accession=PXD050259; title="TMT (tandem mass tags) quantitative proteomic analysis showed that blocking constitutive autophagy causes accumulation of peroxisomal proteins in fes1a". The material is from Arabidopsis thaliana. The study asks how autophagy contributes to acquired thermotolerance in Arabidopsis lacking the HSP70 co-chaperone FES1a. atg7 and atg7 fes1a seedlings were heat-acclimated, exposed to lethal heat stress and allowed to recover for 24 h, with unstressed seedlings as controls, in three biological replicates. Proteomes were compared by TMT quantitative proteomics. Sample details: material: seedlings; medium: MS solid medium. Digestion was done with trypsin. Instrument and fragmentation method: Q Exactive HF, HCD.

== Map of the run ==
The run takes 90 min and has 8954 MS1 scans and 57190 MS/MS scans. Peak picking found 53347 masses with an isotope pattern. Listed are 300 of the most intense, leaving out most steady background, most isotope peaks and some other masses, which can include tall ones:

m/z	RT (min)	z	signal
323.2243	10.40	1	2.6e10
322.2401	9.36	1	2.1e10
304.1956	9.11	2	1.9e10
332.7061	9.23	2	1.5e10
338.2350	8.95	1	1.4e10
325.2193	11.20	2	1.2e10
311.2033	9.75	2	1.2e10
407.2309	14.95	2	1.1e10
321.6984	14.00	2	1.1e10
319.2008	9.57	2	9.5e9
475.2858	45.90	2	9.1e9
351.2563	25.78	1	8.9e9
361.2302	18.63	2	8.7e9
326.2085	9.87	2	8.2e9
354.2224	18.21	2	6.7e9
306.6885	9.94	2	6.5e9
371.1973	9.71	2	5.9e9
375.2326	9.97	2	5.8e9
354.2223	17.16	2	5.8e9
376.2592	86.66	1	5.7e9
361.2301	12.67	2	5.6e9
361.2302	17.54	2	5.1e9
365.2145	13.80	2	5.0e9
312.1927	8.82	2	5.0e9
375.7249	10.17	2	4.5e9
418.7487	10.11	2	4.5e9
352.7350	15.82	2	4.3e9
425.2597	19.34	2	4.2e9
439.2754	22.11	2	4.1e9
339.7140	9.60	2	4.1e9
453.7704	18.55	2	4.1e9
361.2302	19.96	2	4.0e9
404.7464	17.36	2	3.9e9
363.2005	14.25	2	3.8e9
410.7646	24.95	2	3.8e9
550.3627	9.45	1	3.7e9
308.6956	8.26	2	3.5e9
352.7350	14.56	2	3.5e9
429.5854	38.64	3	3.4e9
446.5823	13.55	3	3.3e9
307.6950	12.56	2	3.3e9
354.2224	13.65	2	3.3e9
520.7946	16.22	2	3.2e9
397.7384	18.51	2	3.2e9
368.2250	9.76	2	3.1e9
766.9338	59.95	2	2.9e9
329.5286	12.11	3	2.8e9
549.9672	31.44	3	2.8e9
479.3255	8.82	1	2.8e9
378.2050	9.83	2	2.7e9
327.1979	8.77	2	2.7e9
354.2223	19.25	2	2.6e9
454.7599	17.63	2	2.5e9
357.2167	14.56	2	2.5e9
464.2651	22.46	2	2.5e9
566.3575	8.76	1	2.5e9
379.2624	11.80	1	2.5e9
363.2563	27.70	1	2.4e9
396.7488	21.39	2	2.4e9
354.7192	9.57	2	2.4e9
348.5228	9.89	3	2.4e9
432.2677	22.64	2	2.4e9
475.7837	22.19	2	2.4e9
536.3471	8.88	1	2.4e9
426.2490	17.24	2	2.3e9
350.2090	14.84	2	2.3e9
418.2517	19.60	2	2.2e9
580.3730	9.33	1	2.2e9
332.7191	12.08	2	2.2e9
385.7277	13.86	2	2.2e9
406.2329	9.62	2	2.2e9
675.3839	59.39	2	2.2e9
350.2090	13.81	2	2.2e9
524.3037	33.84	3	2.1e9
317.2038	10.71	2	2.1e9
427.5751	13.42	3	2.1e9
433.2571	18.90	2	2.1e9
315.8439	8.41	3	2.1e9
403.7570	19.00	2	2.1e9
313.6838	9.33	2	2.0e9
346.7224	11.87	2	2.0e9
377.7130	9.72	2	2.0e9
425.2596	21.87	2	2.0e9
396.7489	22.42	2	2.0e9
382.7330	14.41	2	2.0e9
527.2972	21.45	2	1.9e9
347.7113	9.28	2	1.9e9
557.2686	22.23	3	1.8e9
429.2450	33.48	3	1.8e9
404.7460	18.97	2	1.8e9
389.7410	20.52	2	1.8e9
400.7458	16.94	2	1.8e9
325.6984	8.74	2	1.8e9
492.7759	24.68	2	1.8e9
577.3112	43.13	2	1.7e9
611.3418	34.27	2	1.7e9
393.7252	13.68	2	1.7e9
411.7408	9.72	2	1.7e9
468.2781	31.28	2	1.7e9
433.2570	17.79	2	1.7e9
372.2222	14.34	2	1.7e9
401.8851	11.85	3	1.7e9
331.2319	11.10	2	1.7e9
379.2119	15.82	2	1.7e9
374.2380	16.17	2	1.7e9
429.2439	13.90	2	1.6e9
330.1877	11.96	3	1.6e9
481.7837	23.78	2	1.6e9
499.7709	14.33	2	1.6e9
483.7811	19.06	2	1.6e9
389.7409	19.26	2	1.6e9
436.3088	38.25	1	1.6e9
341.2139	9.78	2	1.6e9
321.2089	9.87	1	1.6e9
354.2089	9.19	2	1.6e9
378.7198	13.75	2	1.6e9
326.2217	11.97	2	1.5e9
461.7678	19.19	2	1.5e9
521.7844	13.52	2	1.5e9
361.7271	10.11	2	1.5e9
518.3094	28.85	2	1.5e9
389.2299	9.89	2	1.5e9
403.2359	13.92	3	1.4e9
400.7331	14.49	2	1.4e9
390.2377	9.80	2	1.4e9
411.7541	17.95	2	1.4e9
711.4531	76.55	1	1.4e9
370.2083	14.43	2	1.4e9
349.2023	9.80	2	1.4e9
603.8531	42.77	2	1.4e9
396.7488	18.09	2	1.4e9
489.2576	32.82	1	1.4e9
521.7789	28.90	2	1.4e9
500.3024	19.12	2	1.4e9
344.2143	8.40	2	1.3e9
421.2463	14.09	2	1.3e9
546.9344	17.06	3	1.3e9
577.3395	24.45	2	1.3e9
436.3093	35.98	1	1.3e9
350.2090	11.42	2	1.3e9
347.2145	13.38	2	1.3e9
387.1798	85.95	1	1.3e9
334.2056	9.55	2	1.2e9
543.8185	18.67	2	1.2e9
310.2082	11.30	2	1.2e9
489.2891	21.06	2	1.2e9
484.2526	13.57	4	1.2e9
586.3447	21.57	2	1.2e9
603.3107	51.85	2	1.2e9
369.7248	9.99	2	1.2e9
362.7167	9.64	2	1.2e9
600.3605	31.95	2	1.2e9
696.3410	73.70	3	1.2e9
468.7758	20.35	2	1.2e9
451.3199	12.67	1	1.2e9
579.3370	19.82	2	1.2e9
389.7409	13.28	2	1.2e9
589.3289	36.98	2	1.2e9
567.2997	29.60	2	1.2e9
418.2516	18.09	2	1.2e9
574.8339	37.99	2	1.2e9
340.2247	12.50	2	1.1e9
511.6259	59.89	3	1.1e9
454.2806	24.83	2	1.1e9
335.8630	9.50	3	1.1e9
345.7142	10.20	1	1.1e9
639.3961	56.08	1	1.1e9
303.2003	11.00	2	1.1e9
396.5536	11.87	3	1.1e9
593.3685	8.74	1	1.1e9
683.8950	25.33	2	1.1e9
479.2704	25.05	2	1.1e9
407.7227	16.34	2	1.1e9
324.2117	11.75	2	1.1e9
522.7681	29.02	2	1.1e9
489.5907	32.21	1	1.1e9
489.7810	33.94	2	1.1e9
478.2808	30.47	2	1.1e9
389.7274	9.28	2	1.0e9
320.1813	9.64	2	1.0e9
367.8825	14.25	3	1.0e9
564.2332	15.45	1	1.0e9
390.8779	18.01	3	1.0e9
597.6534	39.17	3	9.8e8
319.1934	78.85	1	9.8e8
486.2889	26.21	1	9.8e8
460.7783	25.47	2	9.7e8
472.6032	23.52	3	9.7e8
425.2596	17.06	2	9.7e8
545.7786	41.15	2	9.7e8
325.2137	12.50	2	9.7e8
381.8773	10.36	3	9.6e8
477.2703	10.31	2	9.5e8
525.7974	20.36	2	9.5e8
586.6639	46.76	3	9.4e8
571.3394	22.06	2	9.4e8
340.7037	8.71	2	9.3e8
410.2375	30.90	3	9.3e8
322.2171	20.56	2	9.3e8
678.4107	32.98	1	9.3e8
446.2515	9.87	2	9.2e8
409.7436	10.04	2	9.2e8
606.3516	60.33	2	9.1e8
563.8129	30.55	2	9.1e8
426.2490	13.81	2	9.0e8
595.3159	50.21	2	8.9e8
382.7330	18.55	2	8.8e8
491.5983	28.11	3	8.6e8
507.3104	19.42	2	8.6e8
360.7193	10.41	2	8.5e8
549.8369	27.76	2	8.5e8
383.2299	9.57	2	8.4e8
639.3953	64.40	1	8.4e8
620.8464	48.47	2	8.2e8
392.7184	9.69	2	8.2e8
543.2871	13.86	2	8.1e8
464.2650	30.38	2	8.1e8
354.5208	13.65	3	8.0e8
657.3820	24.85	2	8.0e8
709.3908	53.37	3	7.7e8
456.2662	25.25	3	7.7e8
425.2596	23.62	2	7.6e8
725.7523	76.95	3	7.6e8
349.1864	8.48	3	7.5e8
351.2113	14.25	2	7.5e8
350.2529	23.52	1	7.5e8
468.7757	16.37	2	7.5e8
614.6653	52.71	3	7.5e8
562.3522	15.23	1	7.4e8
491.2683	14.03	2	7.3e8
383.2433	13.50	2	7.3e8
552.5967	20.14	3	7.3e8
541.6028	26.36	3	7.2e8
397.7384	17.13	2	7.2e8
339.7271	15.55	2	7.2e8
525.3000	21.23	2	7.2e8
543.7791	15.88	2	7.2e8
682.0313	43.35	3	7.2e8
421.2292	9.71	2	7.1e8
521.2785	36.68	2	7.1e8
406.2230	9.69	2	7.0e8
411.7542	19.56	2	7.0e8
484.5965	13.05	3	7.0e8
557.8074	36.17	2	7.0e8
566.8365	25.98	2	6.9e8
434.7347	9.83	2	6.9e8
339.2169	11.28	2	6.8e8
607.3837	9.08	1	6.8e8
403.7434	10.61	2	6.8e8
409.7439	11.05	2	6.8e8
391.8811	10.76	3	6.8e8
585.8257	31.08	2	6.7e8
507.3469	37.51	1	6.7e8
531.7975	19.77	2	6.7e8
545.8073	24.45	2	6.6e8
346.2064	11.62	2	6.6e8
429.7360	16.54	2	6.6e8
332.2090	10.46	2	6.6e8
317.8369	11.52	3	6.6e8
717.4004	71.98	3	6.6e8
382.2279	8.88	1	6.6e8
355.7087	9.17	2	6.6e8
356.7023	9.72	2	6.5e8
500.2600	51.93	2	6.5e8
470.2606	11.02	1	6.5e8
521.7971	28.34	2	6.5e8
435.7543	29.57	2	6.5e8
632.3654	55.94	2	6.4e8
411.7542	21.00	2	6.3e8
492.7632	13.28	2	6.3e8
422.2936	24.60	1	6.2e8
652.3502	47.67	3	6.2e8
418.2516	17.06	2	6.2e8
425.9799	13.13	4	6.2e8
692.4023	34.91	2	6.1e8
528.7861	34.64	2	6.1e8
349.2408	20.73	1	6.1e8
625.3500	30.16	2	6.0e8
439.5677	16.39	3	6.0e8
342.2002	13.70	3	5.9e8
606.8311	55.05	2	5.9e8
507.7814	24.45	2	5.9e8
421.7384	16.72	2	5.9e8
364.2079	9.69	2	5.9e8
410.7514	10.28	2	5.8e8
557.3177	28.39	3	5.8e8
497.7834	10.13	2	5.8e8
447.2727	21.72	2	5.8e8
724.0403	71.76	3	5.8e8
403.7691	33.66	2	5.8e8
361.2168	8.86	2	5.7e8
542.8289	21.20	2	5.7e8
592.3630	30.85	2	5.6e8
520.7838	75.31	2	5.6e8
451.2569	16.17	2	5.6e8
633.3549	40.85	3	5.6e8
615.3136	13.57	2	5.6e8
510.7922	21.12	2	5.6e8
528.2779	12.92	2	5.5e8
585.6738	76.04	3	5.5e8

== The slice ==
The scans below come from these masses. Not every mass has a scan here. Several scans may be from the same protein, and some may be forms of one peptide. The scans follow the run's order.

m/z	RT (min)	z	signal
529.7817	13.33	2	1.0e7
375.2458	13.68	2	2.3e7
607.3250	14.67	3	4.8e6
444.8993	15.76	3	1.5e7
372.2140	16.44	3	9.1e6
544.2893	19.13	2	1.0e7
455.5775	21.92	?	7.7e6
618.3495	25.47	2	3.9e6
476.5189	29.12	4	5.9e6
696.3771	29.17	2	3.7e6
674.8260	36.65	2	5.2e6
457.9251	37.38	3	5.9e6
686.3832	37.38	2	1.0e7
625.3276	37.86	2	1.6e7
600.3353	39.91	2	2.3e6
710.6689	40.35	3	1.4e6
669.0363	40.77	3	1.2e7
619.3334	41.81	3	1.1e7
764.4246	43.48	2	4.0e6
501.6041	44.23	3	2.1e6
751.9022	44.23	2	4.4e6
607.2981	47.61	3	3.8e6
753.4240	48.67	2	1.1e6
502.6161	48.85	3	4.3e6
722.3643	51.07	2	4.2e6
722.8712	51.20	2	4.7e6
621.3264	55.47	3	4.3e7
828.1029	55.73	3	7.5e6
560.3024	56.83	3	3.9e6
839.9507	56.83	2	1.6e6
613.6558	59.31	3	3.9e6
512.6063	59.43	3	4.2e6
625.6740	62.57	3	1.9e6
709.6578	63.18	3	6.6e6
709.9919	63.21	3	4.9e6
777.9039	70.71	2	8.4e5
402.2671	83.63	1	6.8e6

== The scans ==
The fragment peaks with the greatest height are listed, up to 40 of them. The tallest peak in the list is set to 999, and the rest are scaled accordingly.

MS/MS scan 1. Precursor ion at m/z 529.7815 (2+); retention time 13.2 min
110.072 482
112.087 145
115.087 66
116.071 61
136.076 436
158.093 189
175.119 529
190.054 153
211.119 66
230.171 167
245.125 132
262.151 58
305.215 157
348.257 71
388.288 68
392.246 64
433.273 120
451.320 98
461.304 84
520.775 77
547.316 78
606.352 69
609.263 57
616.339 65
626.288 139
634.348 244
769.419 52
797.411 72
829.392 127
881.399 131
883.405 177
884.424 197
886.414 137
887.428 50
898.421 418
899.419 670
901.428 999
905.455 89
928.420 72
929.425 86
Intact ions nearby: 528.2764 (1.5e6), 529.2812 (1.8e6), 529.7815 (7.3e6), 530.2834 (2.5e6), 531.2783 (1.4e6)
Explained peaks: imm. R-NH3 at 112.087 | imm. Y at 136.076 | y1-NH3 at 158.093 | y1 at 175.119 | y2-NH3 at 245.125 | y2 at 262.151 | tag ion at 305.215 | b1 at 433.273 | p-H2O++ at 520.775 | b3 at 547.316 | a4 at 606.352 | y6-NH3 at 609.263 | b4-H2O at 616.339 | y6 at 626.288 | b4 at 634.348 | a5 at 769.419 | b5 at 797.411
Suggested sequence: [+304.2071]-QGGSYSR
Probability correct: 80%
Lower-ranked matches: -

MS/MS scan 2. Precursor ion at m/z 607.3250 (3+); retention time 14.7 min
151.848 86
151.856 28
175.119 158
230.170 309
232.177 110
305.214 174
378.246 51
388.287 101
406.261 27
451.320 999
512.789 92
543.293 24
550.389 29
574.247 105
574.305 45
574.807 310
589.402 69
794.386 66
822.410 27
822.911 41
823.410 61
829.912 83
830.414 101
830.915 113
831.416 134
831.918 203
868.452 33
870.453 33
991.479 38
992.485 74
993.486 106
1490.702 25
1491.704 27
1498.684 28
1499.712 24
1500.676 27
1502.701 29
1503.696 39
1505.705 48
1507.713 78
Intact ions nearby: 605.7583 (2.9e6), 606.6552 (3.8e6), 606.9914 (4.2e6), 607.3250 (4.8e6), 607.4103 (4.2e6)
Explained peaks: y1 at 175.119 | tag ion at 305.214 | b1 at 406.261 | y6++ at 512.789 | b5 at 794.386
Suggested sequence: [+304.2071]-TSGEDSSNK[+304.2071]ER with an M+2 precursor
Probability correct: 55%
Lower-ranked matches: -

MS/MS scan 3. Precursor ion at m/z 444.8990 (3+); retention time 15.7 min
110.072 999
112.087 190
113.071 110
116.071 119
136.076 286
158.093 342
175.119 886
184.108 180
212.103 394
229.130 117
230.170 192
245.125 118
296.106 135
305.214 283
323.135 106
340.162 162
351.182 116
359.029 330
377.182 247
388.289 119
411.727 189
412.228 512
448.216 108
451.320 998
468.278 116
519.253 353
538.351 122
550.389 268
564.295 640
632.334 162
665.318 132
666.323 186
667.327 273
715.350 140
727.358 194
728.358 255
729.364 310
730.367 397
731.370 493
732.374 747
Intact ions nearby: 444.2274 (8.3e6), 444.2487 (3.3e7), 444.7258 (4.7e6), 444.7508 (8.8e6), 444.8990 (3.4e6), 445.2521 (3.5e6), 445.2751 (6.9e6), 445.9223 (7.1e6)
Explained peaks: imm. H at 110.072 | imm. R-NH3 at 112.087 | y1-NH3 at 158.093 | y1 at 175.119 | tag ion at 305.214 | b4++ at 351.182 | y4 at 448.216 | y5 at 519.253 | b3 at 564.295 | y6 at 632.334
Suggested sequence: [+304.2071]-SGDHLATGDR
Probability correct: 99%
Lower-ranked matches: -

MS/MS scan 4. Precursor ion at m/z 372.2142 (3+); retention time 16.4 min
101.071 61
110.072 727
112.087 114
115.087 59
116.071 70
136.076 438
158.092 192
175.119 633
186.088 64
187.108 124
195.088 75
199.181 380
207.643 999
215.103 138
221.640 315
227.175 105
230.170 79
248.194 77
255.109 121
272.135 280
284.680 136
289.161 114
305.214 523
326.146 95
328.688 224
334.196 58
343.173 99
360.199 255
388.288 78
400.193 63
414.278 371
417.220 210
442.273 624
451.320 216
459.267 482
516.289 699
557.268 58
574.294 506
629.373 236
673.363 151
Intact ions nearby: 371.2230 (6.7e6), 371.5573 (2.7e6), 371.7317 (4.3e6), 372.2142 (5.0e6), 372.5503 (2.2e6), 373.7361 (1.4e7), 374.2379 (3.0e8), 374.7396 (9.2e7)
Explained peaks: imm. H at 110.072 | imm. R-NH3 at 112.087 | y1-NH3 at 158.092 | y1 at 175.119 | internal-AN at 186.088 | internal-VD-CO at 187.108 | internal-VD at 215.103 | b1++ at 221.640 | y2-NH3 at 272.135 | y2 at 289.161 | tag ion at 305.214 | b3++ at 328.688 | y3-NH3 at 343.173 | y3 at 360.199 | a1 at 414.278 | b1 at 442.273 | y4 at 459.267 | y5-NH3 at 557.268 | y5 at 574.294 | y6 at 673.363
Suggested sequence: [+304.2071]-HVDVANR
Probability correct: 99%
Lower-ranked matches: -

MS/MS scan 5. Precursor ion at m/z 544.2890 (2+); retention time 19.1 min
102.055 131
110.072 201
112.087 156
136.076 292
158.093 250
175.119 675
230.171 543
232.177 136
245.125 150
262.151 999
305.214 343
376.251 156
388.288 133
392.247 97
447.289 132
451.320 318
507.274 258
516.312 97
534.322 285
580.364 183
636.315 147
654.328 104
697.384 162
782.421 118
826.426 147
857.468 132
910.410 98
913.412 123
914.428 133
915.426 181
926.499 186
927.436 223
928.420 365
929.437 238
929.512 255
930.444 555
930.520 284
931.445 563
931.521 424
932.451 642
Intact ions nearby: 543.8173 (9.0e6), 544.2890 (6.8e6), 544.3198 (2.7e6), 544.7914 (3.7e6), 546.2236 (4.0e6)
Explained peaks: imm. E at 102.055 | imm. R-NH3 at 112.087 | imm. Y at 136.076 | y1-NH3 at 158.093 | y1 at 175.119 | y2-NH3 at 245.125 | y2 at 262.151 | tag ion at 305.214 | b1 at 376.251 | b2 at 447.289 | b3-H2O at 516.312 | b3 at 534.322 | b4 at 697.384 | b5 at 826.426
Suggested sequence: [+304.2071]-AASYESR
Probability correct: 99%
Lower-ranked matches: -

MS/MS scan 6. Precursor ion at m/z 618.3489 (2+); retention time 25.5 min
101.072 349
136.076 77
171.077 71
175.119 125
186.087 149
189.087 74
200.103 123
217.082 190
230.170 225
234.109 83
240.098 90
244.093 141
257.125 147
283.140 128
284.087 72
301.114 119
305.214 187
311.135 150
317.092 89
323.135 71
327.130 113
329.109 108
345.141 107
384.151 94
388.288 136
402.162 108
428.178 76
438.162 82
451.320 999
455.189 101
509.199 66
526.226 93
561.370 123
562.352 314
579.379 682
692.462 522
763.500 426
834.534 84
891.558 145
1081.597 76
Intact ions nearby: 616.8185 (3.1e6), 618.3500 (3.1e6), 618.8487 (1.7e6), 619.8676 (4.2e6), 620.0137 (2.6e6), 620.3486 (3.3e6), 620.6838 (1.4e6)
Explained peaks: imm. Q at 101.072 | internal-QG at 186.087 | a2 at 189.087 | internal-GAA at 200.103 | b2 at 217.082 | internal-DQ at 244.093 | internal-QGA at 257.125 | internal-DQG at 301.114 | tag ion at 305.214 | b3-H2O at 327.130 | b3 at 345.141 | b4-H2O at 384.151 | b4 at 402.162 | y1 at 451.320 | b5-H2O at 455.189 | b6-H2O at 526.226 | y2-H2O at 561.370 | y2-NH3 at 562.352 | y2 at 579.379 | y3 at 692.462 | y4 at 763.500 | y5 at 834.534 | y6 at 891.558
Suggested sequence: TDQGAALQK[+304.2071]
Probability correct: 99%
Lower-ranked matches: -

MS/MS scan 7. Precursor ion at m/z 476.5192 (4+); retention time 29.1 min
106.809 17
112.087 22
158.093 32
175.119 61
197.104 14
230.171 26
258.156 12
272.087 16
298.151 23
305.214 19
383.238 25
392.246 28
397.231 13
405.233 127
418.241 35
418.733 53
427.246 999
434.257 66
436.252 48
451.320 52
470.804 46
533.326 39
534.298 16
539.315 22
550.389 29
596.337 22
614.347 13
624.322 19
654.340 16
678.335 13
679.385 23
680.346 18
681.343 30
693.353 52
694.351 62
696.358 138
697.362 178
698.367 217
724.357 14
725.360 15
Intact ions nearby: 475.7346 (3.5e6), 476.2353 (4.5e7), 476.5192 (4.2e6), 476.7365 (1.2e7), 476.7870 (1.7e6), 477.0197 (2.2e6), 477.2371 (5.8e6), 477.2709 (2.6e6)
Explained peaks: imm. R-NH3 at 112.087 | tag ion at 305.214 | b1 at 434.257 | y1 at 451.320 | y5++ at 470.804 | b2 at 533.326
Suggested sequence: [+304.2071]-EVADEDPVHRK[+304.2071]
Probability correct: 90%
Lower-ranked matches: -

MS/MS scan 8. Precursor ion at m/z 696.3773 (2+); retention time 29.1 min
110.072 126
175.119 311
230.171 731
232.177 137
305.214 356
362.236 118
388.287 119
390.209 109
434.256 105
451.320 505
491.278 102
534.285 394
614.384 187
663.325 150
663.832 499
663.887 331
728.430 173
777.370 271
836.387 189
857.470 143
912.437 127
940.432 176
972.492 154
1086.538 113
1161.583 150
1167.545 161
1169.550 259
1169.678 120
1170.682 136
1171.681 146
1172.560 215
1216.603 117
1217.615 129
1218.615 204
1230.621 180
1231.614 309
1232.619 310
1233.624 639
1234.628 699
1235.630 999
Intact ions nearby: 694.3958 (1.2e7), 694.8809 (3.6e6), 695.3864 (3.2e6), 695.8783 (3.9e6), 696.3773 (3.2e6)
Explained peaks: tag ion at 305.214 | b1 at 362.236 | y1 at 451.320 | b3 at 534.285 | y2 at 614.384 | b4 at 663.325 | y3 at 728.430 | b5 at 777.370 | y4 at 857.470 | a6 at 912.437 | b6 at 940.432 | y5 at 972.492
Suggested sequence: [+304.2071]-GGDENYK[+304.2071] with an M+1 precursor
Probability correct: 99%
Lower-ranked matches: -

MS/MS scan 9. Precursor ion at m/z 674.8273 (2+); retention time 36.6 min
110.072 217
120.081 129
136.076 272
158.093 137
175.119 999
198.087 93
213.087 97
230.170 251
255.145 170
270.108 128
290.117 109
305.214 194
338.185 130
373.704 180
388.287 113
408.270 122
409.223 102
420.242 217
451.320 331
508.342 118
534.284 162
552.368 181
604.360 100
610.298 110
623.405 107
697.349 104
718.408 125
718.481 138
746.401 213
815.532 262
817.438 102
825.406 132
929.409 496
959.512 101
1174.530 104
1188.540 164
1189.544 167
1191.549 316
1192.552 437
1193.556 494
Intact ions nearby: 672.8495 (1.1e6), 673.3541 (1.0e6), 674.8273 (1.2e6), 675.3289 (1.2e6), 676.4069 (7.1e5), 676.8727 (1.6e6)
Explained peaks: imm. F at 120.081 | imm. Y at 136.076 | y1-NH3 at 158.093 | y1 at 175.119 | tag ion at 305.214 | b1 at 420.242 | b2 at 534.284 | b3 at 697.349 | b4 at 825.406 | y7 at 929.409 | b7 at 1174.530
Suggested sequence: [+304.2071]-DNYQFSDR
Probability correct: 98%
Lower-ranked matches: -

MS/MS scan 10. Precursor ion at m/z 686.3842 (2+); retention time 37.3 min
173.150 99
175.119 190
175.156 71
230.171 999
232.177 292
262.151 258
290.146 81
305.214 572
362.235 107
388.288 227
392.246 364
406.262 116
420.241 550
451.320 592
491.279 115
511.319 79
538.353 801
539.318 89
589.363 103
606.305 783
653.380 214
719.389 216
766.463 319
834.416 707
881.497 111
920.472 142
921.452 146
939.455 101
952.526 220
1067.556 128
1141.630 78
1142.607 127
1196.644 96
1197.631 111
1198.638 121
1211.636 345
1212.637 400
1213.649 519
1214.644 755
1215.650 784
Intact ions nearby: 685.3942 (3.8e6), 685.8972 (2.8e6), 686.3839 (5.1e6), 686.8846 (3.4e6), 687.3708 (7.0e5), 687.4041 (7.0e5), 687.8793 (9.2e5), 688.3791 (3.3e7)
Explained peaks: tag ion at 305.214 | a1 at 392.246 | b1 at 420.241 | y1 at 451.320 | b2 at 491.279 | y2 at 538.353 | b3 at 606.305 | y3 at 653.380 | b4 at 719.389 | y4 at 766.463 | b5 at 834.416 | y5 at 881.497 | b6 at 921.452 | y6 at 952.526
Suggested sequence: [+304.2071]-DADLDSK[+304.2071]
Probability correct: 99%
Lower-ranked matches: -

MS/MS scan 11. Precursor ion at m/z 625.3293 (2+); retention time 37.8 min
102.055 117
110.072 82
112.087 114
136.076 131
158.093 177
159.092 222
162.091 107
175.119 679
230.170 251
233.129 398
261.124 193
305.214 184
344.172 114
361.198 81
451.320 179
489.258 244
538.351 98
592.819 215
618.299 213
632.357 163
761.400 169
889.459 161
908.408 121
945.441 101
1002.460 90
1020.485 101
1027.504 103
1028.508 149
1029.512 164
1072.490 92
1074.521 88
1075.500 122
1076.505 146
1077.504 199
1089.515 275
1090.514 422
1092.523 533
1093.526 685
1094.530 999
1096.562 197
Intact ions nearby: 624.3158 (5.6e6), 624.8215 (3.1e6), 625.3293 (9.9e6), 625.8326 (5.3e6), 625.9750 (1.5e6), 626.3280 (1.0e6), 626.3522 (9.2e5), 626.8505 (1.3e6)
Explained peaks: imm. E at 102.055 | imm. R-NH3 at 112.087 | y1-NH3 at 158.093 | imm. W at 159.092 | y1 at 175.119 | tag ion at 305.214 | y2-NH3 at 344.172 | y2 at 361.198 | y3 at 489.258 | y4 at 618.299 | b3 at 632.357 | b4 at 761.400 | b5 at 889.459
Suggested sequence: [+304.2071]-PTEEQWR
Probability correct: 95%
Lower-ranked matches: -

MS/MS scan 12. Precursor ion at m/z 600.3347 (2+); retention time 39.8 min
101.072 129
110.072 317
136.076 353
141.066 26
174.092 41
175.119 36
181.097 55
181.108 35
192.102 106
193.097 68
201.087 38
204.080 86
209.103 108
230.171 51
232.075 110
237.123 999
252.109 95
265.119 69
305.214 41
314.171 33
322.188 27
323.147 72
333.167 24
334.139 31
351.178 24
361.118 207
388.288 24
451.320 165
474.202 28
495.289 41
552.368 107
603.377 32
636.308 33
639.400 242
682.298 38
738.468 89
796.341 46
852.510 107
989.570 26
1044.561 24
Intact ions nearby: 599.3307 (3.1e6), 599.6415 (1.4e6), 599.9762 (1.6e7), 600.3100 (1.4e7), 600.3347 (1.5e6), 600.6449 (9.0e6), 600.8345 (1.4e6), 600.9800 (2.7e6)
Explained peaks: imm. Y at 136.076 | y1 at 175.119 | tag ion at 305.214
Suggested sequence: [+304.2071]-ETDVIYR
Probability correct: 60%
Lower-ranked matches: -

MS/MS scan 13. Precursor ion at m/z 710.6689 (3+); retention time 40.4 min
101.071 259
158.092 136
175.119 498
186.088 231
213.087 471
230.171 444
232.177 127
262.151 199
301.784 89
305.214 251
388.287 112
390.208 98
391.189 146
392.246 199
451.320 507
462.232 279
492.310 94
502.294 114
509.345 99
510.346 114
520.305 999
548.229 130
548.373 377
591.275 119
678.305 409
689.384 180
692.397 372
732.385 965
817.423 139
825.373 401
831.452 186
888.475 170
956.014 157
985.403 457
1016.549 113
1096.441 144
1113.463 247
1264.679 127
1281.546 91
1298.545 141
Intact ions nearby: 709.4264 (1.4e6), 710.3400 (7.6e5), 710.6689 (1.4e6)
Explained peaks: imm. Q at 101.071 | y1-NH3 at 158.092 | y1 at 175.119 | internal-GQ at 186.088 | internal-PD at 213.087 | tag ion at 305.214 | y3 at 391.189 | b1 at 392.246 | y4 at 462.232 | a2 at 492.310 | b2-H2O at 502.294 | b2 at 520.305 | y9-H2O++ at 548.229 | y5 at 591.275 | y6 at 678.305 | b4 at 732.385 | y7 at 825.373 | b5 at 831.452 | b6 at 888.475 | y8 at 985.403 | y9-NH3 at 1096.441 | y9 at 1113.463 | y11 at 1298.545
Suggested sequence: [+304.2071]-SQPDVGQQC[+57.0215]FSEASER with an M+1 precursor
Probability correct: 99%
Lower-ranked matches: -

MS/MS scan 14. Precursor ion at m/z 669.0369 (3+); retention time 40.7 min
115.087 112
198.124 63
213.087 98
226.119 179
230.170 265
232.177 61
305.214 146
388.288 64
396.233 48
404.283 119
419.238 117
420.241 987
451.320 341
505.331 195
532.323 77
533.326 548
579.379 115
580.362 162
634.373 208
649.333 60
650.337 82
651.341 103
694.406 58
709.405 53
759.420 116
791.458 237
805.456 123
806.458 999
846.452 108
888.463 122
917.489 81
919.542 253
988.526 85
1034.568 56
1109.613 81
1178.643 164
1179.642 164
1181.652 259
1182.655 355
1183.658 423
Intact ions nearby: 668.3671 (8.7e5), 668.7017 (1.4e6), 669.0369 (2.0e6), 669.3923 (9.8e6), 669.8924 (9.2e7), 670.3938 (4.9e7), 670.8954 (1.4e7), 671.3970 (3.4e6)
Explained peaks: tag ion at 305.214 | y5++ at 396.233 | b1 at 404.283 | y1 at 451.320 | b2 at 505.331 | y3 at 579.379 | b3 at 634.373 | y4 at 694.406 | y5 at 791.458 | b5 at 846.452 | b6 at 917.489 | b7 at 988.526
Suggested sequence: [+304.2071]-VTEPDAAPQPDGAK[+304.2071] with an M+1 precursor
Probability correct: 99%
Lower-ranked matches: -

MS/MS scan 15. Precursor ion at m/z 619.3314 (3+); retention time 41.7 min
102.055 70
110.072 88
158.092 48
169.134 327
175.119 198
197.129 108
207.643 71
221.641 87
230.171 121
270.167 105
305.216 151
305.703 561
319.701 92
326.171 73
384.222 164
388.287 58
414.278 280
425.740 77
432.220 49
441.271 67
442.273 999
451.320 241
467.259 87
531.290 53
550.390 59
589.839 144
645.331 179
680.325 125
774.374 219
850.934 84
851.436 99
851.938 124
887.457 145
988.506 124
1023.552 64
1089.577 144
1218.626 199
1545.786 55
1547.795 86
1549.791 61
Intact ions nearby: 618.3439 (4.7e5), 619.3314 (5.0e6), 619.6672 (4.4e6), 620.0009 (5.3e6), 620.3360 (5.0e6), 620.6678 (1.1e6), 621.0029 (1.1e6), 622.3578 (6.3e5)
Explained peaks: imm. E at 102.055 | imm. H at 110.072 | y1-NH3 at 158.092 | internal-PV-CO at 169.134 | y1 at 175.119 | internal-PV at 197.129 | b1++ at 221.641 | b2++ at 270.167 | tag ion at 305.216 | b3++ at 319.701 | internal-PVE at 326.171 | b4++ at 384.222 | a1 at 414.278 | b5-H2O++ at 425.740 | y3 at 432.220 | b1 at 442.273 | y4 at 531.290 | y5 at 645.331 | y6 at 774.374 | y7 at 887.457 | y8 at 988.506
Suggested sequence: [+304.2071]-HPVETTLENVQER
Probability correct: 99%
Lower-ranked matches: -

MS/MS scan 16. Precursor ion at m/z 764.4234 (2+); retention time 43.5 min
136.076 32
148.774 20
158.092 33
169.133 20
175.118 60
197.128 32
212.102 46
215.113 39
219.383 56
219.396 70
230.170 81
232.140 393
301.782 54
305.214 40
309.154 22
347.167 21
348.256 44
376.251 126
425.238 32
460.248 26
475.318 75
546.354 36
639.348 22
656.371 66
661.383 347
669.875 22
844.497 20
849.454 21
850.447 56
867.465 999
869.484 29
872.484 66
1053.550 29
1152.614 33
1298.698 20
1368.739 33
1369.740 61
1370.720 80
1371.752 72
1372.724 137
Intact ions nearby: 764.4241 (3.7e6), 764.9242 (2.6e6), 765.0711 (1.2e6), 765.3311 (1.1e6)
Explained peaks: y1-NH3 at 158.092 | internal-PV-CO at 169.133 | y1 at 175.118 | internal-PV at 197.128 | internal-PN at 212.102 | y2-NH3 at 215.113 | y2 at 232.140 | tag ion at 305.214 | internal-PNP at 309.154 | y3 at 347.167 | a1 at 348.256 | b1 at 376.251 | y8-H2O++ at 425.238 | y4 at 460.248 | b2 at 475.318 | b3 at 546.354 | y6-NH3 at 639.348 | y6 at 656.371 | b4 at 661.383 | y8-H2O at 849.454 | y8-NH3 at 850.447 | y8 at 867.465 | b6 at 872.484 | y11 at 1152.614
Suggested sequence: [+304.2071]-AVADPNPVIDGR
Probability correct: 99%
Lower-ranked matches: -

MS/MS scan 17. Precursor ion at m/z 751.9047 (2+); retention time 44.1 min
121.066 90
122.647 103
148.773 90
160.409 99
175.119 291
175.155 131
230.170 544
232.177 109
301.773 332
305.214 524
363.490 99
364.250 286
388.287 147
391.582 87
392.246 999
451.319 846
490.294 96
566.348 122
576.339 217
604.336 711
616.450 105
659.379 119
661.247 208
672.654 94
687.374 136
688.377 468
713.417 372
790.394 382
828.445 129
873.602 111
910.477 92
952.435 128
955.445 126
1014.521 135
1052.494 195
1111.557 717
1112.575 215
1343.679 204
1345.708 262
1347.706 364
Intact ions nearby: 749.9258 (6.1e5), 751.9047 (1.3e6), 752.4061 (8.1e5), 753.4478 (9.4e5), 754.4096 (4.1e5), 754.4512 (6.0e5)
Explained peaks: tag ion at 305.214 | a1 at 364.250 | b1 at 392.246 | y1 at 451.319 | y2 at 566.348 | internal-PGEDFD at 661.247 | y3 at 713.417 | b5 at 790.394 | y4 at 828.445 | y6 at 1014.521 | b7 at 1052.494 | y7 at 1111.557
Suggested sequence: [+304.2071]-SPGEDFDK[+304.2071]
Probability correct: 95%
Lower-ranked matches: -

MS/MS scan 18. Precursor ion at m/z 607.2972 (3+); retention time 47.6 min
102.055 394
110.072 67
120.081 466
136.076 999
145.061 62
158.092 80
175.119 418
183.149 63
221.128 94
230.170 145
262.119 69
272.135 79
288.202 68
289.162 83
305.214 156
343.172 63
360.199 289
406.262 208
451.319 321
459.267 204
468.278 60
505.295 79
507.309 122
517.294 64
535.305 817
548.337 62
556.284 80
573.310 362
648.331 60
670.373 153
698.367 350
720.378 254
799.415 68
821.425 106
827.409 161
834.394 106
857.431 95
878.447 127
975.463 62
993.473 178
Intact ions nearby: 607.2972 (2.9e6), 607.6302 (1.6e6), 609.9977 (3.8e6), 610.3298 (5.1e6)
Explained peaks: imm. E at 102.055 | imm. F at 120.081 | imm. Y at 136.076 | y1-NH3 at 158.092 | y1 at 175.119 | internal-FN at 262.119 | y2-NH3 at 272.135 | y2 at 289.162 | tag ion at 305.214 | y3-NH3 at 343.172 | y3 at 360.199 | b1 at 406.262 | y4 at 459.267 | a2 at 507.309 | b2-H2O at 517.294 | b2 at 535.305 | y5-NH3 at 556.284 | y5 at 573.310 | a3 at 670.373 | b3 at 698.367 | y6 at 720.378 | a4 at 799.415 | y7 at 821.425 | b4 at 827.409 | y8 at 878.447 | y9-H2O at 975.463 | y9 at 993.473
Suggested sequence: [+304.2071]-TEYEN[+0.9840]GTFNVANR
Probability correct: 99%
Lower-ranked matches: -

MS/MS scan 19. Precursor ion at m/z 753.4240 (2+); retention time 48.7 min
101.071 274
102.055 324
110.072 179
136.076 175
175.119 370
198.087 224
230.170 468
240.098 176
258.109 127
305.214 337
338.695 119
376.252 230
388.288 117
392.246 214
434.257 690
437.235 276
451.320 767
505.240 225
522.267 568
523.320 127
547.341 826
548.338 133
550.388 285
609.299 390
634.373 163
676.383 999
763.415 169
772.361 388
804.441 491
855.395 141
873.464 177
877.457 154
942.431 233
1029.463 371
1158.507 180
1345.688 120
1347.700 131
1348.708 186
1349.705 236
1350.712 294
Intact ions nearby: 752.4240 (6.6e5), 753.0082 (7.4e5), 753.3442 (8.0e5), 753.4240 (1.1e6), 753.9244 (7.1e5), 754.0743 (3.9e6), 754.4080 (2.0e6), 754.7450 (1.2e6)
Explained peaks: imm. E at 102.055 | imm. Y at 136.076 | tag ion at 305.214 | b1 at 392.246 | y1 at 451.320 | b3 at 634.373 | b4 at 763.415
Suggested sequence: [+304.2071]-SIEEYEK[+304.2071]
Probability correct: 90%
Lower-ranked matches: -
Probable second peptide in the scan: [+304.2071]-ELEQC[+57.0215]AESSM[+15.9949]YSPSYR (3+, m/z 753.01): y1 at 175.119 | y4 at 522.267 | b2 at 547.341 | y5 at 609.299 | b3 at 676.383 | y6 at 772.361 | b4 at 804.441

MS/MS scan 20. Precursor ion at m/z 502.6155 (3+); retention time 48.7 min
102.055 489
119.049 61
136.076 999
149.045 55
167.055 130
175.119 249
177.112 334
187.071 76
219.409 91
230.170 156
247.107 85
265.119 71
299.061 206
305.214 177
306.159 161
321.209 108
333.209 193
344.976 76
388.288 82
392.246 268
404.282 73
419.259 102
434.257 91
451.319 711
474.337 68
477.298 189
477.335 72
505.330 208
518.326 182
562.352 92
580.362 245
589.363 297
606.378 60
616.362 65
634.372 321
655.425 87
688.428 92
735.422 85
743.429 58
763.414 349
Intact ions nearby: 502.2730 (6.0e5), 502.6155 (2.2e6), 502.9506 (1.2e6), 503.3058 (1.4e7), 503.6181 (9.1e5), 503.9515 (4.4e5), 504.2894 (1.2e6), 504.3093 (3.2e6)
The same neutral mass as scan 19, in a different charge state and at about the same time. Recurring here: scan 19's b1, b3, b4 and y1.
Explained peaks: imm. E at 102.055 | imm. Y at 136.076 | tag ion at 305.214 | b1 at 392.246 | y1 at 451.319 | a2 at 477.335 | b2 at 505.330 | y2-H2O at 562.352 | y2 at 580.362 | a3 at 606.378 | b3-H2O at 616.362 | b3 at 634.372 | a4 at 735.422 | y3 at 743.429 | b4 at 763.414
Suggested sequence: [+304.2071]-SIEEYEK[+304.2071]
Probability correct: 99%
Lower-ranked matches: -

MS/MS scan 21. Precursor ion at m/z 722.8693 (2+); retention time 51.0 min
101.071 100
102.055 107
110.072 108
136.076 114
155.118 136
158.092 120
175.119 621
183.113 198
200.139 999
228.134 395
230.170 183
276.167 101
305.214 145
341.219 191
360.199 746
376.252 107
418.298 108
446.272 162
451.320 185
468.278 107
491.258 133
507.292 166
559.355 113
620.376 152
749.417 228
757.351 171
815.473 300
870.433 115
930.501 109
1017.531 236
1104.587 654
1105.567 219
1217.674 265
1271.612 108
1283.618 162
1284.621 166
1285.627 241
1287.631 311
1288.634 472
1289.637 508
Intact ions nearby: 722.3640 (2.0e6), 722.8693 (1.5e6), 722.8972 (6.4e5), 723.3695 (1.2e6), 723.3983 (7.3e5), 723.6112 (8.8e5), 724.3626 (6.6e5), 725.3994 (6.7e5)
Explained peaks: imm. E at 102.055 | imm. Y at 136.076 | y1-NH3 at 158.092 | y1 at 175.119 | tag ion at 305.214 | y3 at 360.199 | b1 at 468.278 | b3 at 757.351 | b4 at 870.433
Suggested sequence: [+304.2071]-YC[+57.0215]ELVDNAR with an M+1 precursor
Probability correct: 99%
Lower-ranked matches: -

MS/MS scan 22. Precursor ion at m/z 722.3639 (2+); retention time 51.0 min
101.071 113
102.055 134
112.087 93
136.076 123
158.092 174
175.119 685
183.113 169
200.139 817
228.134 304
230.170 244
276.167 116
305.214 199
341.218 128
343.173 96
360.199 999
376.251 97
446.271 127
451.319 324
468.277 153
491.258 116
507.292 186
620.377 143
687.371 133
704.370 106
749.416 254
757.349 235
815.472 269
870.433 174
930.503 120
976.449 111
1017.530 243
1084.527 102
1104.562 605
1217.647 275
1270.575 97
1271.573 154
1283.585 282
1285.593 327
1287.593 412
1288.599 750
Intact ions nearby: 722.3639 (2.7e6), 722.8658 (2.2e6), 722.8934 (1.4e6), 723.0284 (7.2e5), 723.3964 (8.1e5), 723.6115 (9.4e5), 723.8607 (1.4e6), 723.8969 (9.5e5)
Explained peaks: imm. E at 102.055 | imm. R-NH3 at 112.087 | imm. Y at 136.076 | y1-NH3 at 158.092 | y1 at 175.119 | tag ion at 305.214 | y3-NH3 at 343.173 | y3 at 360.199 | b1 at 468.277 | y6 at 687.371 | b3 at 757.349 | b4 at 870.433 | y8 at 976.449 | b6 at 1084.527
Suggested sequence: [+304.2071]-YC[+57.0215]ELVDNAR
Probability correct: 99%
Lower-ranked matches: -
Probable second peptide in the scan: [+304.2071]-AMLEVDDQQQNVTSQR (3+, m/z 722.70): y4 at 491.258 | b2 at 507.292 | b3 at 620.377 | y6 at 704.370 | b4 at 749.416

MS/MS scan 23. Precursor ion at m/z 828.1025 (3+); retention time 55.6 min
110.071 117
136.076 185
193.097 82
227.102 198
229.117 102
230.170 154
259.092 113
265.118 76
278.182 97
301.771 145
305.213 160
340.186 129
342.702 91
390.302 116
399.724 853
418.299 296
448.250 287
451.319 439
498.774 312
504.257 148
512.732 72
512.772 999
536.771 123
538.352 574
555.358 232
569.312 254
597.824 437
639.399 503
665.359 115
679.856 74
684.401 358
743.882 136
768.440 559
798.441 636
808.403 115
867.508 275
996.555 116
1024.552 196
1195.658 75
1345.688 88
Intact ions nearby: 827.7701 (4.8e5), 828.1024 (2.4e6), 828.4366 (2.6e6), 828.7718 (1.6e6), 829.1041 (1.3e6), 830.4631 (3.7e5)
Explained peaks: imm. H at 110.071 | imm. Y at 136.076 | internal-PE at 227.102 | internal-EV at 229.117 | internal-EE at 259.092 | b2++ at 278.182 | tag ion at 305.213 | internal-PEL at 340.186 | b3++ at 342.702 | a1 at 390.302 | b4++ at 399.724 | b1 at 418.299 | b5++ at 448.250 | y1 at 451.319 | y6++ at 498.774 | b6-NH3++ at 504.257 | b6++ at 512.772 | y2 at 538.352 | b2 at 555.358 | b7++ at 569.312 | b8++ at 597.824 | y3 at 639.399 | b3 at 684.401 | b10++ at 743.882 | y4 at 768.440 | b4 at 798.441 | b11++ at 808.403 | y5 at 867.508 | y6 at 996.555 | y9 at 1345.688
Suggested sequence: [+304.2071]-IHENPELGYEEVETSK[+304.2071]
Probability correct: 99%
Lower-ranked matches: -

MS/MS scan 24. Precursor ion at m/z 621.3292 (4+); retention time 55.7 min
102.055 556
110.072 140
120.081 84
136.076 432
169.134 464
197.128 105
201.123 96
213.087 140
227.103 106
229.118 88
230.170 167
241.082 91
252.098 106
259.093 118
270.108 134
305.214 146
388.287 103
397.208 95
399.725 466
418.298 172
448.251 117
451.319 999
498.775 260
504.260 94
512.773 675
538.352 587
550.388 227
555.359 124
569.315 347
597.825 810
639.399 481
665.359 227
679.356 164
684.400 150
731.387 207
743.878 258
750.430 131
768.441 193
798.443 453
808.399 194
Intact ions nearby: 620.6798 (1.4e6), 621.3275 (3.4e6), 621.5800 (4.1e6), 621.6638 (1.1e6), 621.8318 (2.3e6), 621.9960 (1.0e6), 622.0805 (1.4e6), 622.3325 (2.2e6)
The same neutral mass as scan 23, in a different charge state and at about the same time. The peaks in common include scan 23's b8++, b10++, b11++, y1, y2, y3, y4 and y6++.
Explained peaks: imm. E at 102.055 | imm. H at 110.072 | imm. Y at 136.076 | internal-EV-CO at 201.123 | internal-PE at 227.103 | internal-EV at 229.118 | internal-EE-H2O at 241.082 | internal-EE at 259.093 | tag ion at 305.214 | internal-PELG at 397.208 | b4++ at 399.725 | b1 at 418.298 | b5++ at 448.251 | y1 at 451.319 | y6++ at 498.775 | b6-NH3++ at 504.260 | b6++ at 512.773 | y2 at 538.352 | b2 at 555.359 | b7++ at 569.315 | b8++ at 597.825 | y3 at 639.399 | b9++ at 679.356 | b3 at 684.400 | b10++ at 743.878 | y4-H2O at 750.430 | y4 at 768.441 | b4 at 798.443 | b11++ at 808.399
Suggested sequence: [+304.2071]-IHENPELGYEEVETSK[+304.2071]
Probability correct: 99%
Lower-ranked matches: -

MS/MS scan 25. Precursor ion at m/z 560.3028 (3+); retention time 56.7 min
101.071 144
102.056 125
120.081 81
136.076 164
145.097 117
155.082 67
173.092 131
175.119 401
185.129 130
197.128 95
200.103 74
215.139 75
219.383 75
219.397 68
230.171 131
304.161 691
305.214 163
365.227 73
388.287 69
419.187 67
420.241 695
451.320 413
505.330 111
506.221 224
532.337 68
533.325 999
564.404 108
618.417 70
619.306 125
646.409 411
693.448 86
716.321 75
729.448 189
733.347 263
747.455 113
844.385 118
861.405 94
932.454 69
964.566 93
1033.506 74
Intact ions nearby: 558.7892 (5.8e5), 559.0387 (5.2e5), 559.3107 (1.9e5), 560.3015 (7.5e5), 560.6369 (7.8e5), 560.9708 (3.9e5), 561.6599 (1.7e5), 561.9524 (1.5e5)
Explained peaks: imm. Q at 101.071 | imm. E at 102.056 | internal-TA-CO at 145.097 | internal-TA-H2O at 155.082 | internal-TA at 173.092 | y1 at 175.119 | internal-IT-H2O at 197.128 | internal-AQ at 200.103 | internal-IT at 215.139 | y2 at 304.161 | tag ion at 305.214 | y3 at 419.187 | b1 at 420.241 | a2 at 505.330 | y4 at 506.221 | b2 at 533.325 | a3 at 618.417 | y5 at 619.306 | b3 at 646.409 | y6-NH3 at 716.321 | b4-H2O at 729.448 | y6 at 733.347 | b4 at 747.455 | y7-NH3 at 844.385 | y7 at 861.405 | y8 at 932.454
Suggested sequence: [+304.2071]-DLITAQNLSDER
Probability correct: 99%
Lower-ranked matches: -

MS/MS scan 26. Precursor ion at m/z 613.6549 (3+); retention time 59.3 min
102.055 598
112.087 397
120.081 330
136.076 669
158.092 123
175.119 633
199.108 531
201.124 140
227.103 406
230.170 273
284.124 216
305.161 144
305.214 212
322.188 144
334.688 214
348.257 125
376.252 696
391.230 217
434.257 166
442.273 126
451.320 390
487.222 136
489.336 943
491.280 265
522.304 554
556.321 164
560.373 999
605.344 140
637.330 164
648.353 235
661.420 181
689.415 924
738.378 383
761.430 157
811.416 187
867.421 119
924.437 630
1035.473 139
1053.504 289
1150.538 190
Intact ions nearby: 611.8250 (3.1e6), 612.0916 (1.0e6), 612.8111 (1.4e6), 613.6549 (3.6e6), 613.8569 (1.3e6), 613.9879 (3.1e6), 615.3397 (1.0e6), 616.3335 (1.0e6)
Explained peaks: imm. E at 102.055 | imm. R-NH3 at 112.087 | imm. F at 120.081 | y1-NH3 at 158.092 | y1 at 175.119 | internal-EP-CO at 199.108 | internal-TV at 201.124 | internal-EP at 227.103 | internal-PEG at 284.124 | y2-NH3 at 305.161 | tag ion at 305.214 | y2 at 322.188 | a1 at 348.257 | b1 at 376.252 | b2 at 489.336 | y4 at 522.304 | b3 at 560.373 | y5 at 637.330 | a4 at 661.420 | b4 at 689.415 | y6 at 738.378 | y7 at 867.421 | y8 at 924.437 | y9-H2O at 1035.473 | y10 at 1150.538
Suggested sequence: [+304.2071]-ALAEPEGETDTVFR
Probability correct: 99%
Lower-ranked matches: -

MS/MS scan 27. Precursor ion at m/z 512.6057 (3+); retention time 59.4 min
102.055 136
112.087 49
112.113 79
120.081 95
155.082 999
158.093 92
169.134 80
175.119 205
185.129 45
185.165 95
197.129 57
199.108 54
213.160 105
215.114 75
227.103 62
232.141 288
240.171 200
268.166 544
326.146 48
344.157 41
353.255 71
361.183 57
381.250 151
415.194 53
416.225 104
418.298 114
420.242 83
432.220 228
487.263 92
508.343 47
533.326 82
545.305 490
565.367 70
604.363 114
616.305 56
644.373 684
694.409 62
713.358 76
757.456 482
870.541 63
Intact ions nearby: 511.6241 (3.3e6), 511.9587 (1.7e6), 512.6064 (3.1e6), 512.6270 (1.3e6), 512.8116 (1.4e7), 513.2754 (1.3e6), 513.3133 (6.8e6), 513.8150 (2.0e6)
Explained peaks: imm. E at 102.055 | imm. R-NH3 at 112.087 | imm. F at 120.081 | y1-NH3 at 158.093 | y1 at 175.119 | y4 at 416.225 | b1 at 418.298 | y5 at 487.263 | b2 at 565.367 | y6 at 616.305 | b3 at 694.409 | y7 at 713.358
Suggested sequence: [+304.2071]-LFEEPEAPGSR
Probability correct: 90%
Lower-ranked matches: -

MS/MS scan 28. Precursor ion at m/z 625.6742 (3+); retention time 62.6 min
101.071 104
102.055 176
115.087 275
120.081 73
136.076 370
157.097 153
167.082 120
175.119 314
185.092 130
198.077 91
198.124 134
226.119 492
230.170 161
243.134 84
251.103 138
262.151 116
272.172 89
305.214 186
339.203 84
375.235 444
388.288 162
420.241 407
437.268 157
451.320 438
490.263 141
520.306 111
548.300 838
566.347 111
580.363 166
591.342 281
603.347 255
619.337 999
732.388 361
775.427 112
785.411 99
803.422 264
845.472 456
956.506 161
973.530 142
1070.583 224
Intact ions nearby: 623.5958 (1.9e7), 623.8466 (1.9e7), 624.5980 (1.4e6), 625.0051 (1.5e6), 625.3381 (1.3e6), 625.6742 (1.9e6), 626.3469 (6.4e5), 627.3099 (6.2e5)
Explained peaks: imm. Q at 101.071 | imm. E at 102.055 | internal-PS-CO at 157.097 | internal-PS-H2O at 167.082 | y1 at 175.119 | internal-PS at 185.092 | internal-PQ-CO at 198.124 | internal-PQ at 226.119 | internal-LE at 243.134 | y2 at 262.151 | tag ion at 305.214 | internal-PQL at 339.203 | y3 at 375.235 | b1 at 420.241 | y4 at 490.263 | a2 at 520.306 | b2 at 548.300 | a3 at 591.342 | y5 at 603.347 | b3 at 619.337 | y6 at 732.388 | a5 at 775.427 | b5-H2O at 785.411 | b5 at 803.422 | y7 at 845.472 | y8-NH3 at 956.506 | y8 at 973.530 | y9 at 1070.583
Suggested sequence: [+304.2071]-DQAPSPQLELDISR with an M+2 precursor
Probability correct: 99%
Lower-ranked matches: -

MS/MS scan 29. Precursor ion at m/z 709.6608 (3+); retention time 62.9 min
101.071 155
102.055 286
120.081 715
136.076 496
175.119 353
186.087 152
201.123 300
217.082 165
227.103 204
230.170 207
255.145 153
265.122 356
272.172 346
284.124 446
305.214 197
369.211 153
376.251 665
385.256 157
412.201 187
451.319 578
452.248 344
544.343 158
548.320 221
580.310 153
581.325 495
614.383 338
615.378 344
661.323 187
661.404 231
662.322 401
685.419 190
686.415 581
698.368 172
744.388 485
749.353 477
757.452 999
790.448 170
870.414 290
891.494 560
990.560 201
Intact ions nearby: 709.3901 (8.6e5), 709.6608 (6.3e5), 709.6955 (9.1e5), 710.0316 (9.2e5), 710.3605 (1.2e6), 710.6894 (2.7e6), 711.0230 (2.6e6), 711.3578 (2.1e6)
Explained peaks: imm. Q at 101.071 | imm. E at 102.055 | imm. F at 120.081 | imm. Y at 136.076 | y1 at 175.119 | tag ion at 305.214 | b2 at 581.325 | y7 at 662.322 | b3 at 744.388 | y8 at 749.353
Suggested sequence: [+304.2071]-FEYFDDEQSGGQSGTR
Probability correct: 90%
Lower-ranked matches: -
Probable second peptide in the scan: [+304.2071]-M[+15.9949]QNEEGQVTELYIPR (3+, m/z 709.70): y2 at 272.172 | y3 at 385.256 | y4 at 548.320 | b2 at 580.310 | y5 at 661.404 | y6 at 790.448 | y7 at 891.494 | y8 at 990.560

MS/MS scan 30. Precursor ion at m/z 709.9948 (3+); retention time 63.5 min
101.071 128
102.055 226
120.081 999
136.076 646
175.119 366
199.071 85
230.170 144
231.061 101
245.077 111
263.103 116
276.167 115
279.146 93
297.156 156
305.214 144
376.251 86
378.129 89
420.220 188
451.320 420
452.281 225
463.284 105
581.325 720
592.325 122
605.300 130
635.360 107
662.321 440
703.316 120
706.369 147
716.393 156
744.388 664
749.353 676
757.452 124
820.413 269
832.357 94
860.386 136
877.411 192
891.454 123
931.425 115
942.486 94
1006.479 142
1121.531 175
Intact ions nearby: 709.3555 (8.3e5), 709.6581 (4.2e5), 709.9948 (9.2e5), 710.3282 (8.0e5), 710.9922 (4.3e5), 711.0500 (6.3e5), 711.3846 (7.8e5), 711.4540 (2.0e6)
Explained peaks: imm. Q at 101.071 | imm. E at 102.055 | imm. F at 120.081 | imm. Y at 136.076 | y1 at 175.119 | internal-DD at 231.061 | internal-DE at 245.077 | internal-FD at 263.103 | y2 at 276.167 | tag ion at 305.214 | internal-FDD at 378.129 | y4 at 420.220 | b1 at 452.281 | b2 at 581.325 | y6 at 605.300 | y7 at 662.321 | a3 at 716.393 | b3 at 744.388 | y8 at 749.353 | y9-NH3 at 860.386 | y9 at 877.411 | b4 at 891.454 | b5 at 1006.479
Suggested sequence: [+304.2071]-FEYFDDEQSGGQSGTR with an M+1 precursor
Probability correct: 99%
Lower-ranked matches: -

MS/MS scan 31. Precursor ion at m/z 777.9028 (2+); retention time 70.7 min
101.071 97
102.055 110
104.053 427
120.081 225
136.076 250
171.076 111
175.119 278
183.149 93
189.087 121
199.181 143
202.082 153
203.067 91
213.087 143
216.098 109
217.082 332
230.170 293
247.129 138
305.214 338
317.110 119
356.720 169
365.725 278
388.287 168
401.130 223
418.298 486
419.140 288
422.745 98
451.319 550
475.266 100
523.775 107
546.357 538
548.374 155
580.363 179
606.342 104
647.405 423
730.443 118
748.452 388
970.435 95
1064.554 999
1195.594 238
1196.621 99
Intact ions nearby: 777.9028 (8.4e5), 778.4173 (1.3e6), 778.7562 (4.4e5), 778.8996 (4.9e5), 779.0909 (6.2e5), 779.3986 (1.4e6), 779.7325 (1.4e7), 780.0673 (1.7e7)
Explained peaks: imm. Q at 101.071 | imm. M at 104.053 | internal-NS at 202.082 | internal-SD at 203.067 | internal-TN at 216.098 | y2 at 247.129 | tag ion at 305.214 | internal-NSD at 317.110 | b1 at 418.298 | b2 at 546.357 | b3 at 647.405 | b4-H2O at 730.443 | b4 at 748.452 | b7 at 1064.554 | b8 at 1195.594
Suggested sequence: [+304.2071]-IQTTNSDMLID
Probability correct: 95%
Lower-ranked matches: -

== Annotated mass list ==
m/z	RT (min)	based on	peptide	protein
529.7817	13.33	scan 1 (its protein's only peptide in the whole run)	[+304.2071]-QGGSYSR (uncertain)	RS2Z32, if the peptide is right (rests on one peptide)
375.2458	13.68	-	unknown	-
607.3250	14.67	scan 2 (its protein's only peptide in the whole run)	[+304.2071]-TSGEDSSNK[+304.2071]ER with an M+2 precursor (uncertain)	PUB1, if the peptide is right (rests on one peptide)
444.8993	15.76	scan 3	[+304.2071]-SGDHLATGDR	PP2AB2
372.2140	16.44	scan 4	[+304.2071]-HVDVANR	UBA2A
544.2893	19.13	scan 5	[+304.2071]-AASYESR	Uncharacterized protein (A0A654EBN1)
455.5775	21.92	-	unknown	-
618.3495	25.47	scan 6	TDQGAALQK[+304.2071]	PAL3
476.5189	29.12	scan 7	[+304.2071]-EVADEDPVHRK[+304.2071]	UBA2A
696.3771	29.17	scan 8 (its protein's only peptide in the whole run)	[+304.2071]-GGDENYK[+304.2071] with an M+1 precursor	AAAS (rests on one peptide)
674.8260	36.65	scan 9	[+304.2071]-DNYQFSDR	Uncharacterized protein (A0A654EBN1)
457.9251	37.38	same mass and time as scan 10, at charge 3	[+304.2071]-DADLDSK[+304.2071]	AGD9
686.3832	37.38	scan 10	[+304.2071]-DADLDSK[+304.2071]	AGD9
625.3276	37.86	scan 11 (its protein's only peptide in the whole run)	[+304.2071]-PTEEQWR	ASP1 (rests on one peptide)
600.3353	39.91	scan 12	[+304.2071]-ETDVIYR (uncertain)	NADKC, if the peptide is right
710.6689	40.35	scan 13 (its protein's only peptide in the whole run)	[+304.2071]-SQPDVGQQC[+57.0215]FSEASER with an M+1 precursor	PUB1 (rests on one peptide)
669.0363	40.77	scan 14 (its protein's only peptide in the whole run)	[+304.2071]-VTEPDAAPQPDGAK[+304.2071] with an M+1 precursor	hypothetical protein (A0A7G2E565) (rests on one peptide)
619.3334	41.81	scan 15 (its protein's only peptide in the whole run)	[+304.2071]-HPVETTLENVQER	GMII (rests on one peptide)
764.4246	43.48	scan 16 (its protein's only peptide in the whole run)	[+304.2071]-AVADPNPVIDGR	F3F9.20 (Q9M9E6) (rests on one peptide)
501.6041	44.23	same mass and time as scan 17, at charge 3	[+304.2071]-SPGEDFDK[+304.2071]	PAL3
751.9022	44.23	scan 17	[+304.2071]-SPGEDFDK[+304.2071]	PAL3
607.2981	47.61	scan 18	[+304.2071]-TEYEN[+0.9840]GTFNVANR	PAL3
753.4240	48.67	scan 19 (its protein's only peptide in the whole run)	[+304.2071]-SIEEYEK[+304.2071]	HPD (rests on one peptide)
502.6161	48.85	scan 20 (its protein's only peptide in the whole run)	[+304.2071]-SIEEYEK[+304.2071]	HPD (rests on one peptide)
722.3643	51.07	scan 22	[+304.2071]-YC[+57.0215]ELVDNAR	NADKC
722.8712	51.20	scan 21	[+304.2071]-YC[+57.0215]ELVDNAR with an M+1 precursor	NADKC
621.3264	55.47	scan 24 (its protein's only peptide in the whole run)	[+304.2071]-IHENPELGYEEVETSK[+304.2071]	ILL4 (or a close relative) (rests on one peptide)
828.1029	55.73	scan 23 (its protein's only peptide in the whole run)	[+304.2071]-IHENPELGYEEVETSK[+304.2071]	ILL4 (or a close relative) (rests on one peptide)
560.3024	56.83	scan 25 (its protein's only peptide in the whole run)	[+304.2071]-DLITAQNLSDER	AAAS (rests on one peptide)
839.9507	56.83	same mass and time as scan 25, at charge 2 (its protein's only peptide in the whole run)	[+304.2071]-DLITAQNLSDER	AAAS (rests on one peptide)
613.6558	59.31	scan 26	[+304.2071]-ALAEPEGETDTVFR	PAL3
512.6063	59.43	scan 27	[+304.2071]-LFEEPEAPGSR	PP2AB2
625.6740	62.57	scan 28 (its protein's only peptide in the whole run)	[+304.2071]-DQAPSPQLELDISR with an M+2 precursor	PUB1 (rests on one peptide)
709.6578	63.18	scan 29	[+304.2071]-FEYFDDEQSGGQSGTR	AGD9
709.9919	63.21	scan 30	[+304.2071]-FEYFDDEQSGGQSGTR with an M+1 precursor	AGD9
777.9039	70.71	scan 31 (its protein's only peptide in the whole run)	[+304.2071]-IQTTNSDMLID	PUB1 (rests on one peptide)
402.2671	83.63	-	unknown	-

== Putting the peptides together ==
- Scans 3 and 27: 2 peptides of Serine/threonine protein phosphatase 2A 55 kDa regulatory subunit B beta isoform (PP2AB2, Q39247). These scans cover residues 47-56 and 313-323 of its 501 residues.
- Scans 4 and 7: 2 peptides of UBP1-associated protein 2A (UBA2A, Q9LES2). These scans cover residues 122-128 and 131-141 of its 478 residues.
- Scans 5 and 9: 2 peptides of Uncharacterized protein (AN1_LOCUS1855, A0A654EBN1). These scans cover residues 446-453 and 471-477 of its 958 residues.
- Scans 6, 17, 18 and 26: 4 peptides of Phenylalanine ammonia-lyase 3 (PAL3, P45725). These scans cover residues 108-116, 582-595, 617-629 and 658-665 of its 694 residues.
- Scans 8 and 25: 2 peptides of Aladin (AAAS, Q8GWR1). These scans cover residues 18-29 and 373-379 of its 447 residues.
- Scans 10, 29 and 30: 2 peptides of Probable ADP-ribosylation factor GTPase-activating protein AGD9 (AGD9, Q9FIQ0). These scans cover residues 241-256 and 320-326 of its 402 residues.
- Scans 13, 28 and 31: 3 peptides of Probable ubiquitin conjugation factor E4 (PUB1, Q9LF41). These scans cover residues 282-297, 514-527 and 1028-1038 of its 1038 residues. Scan 2 may belong here too.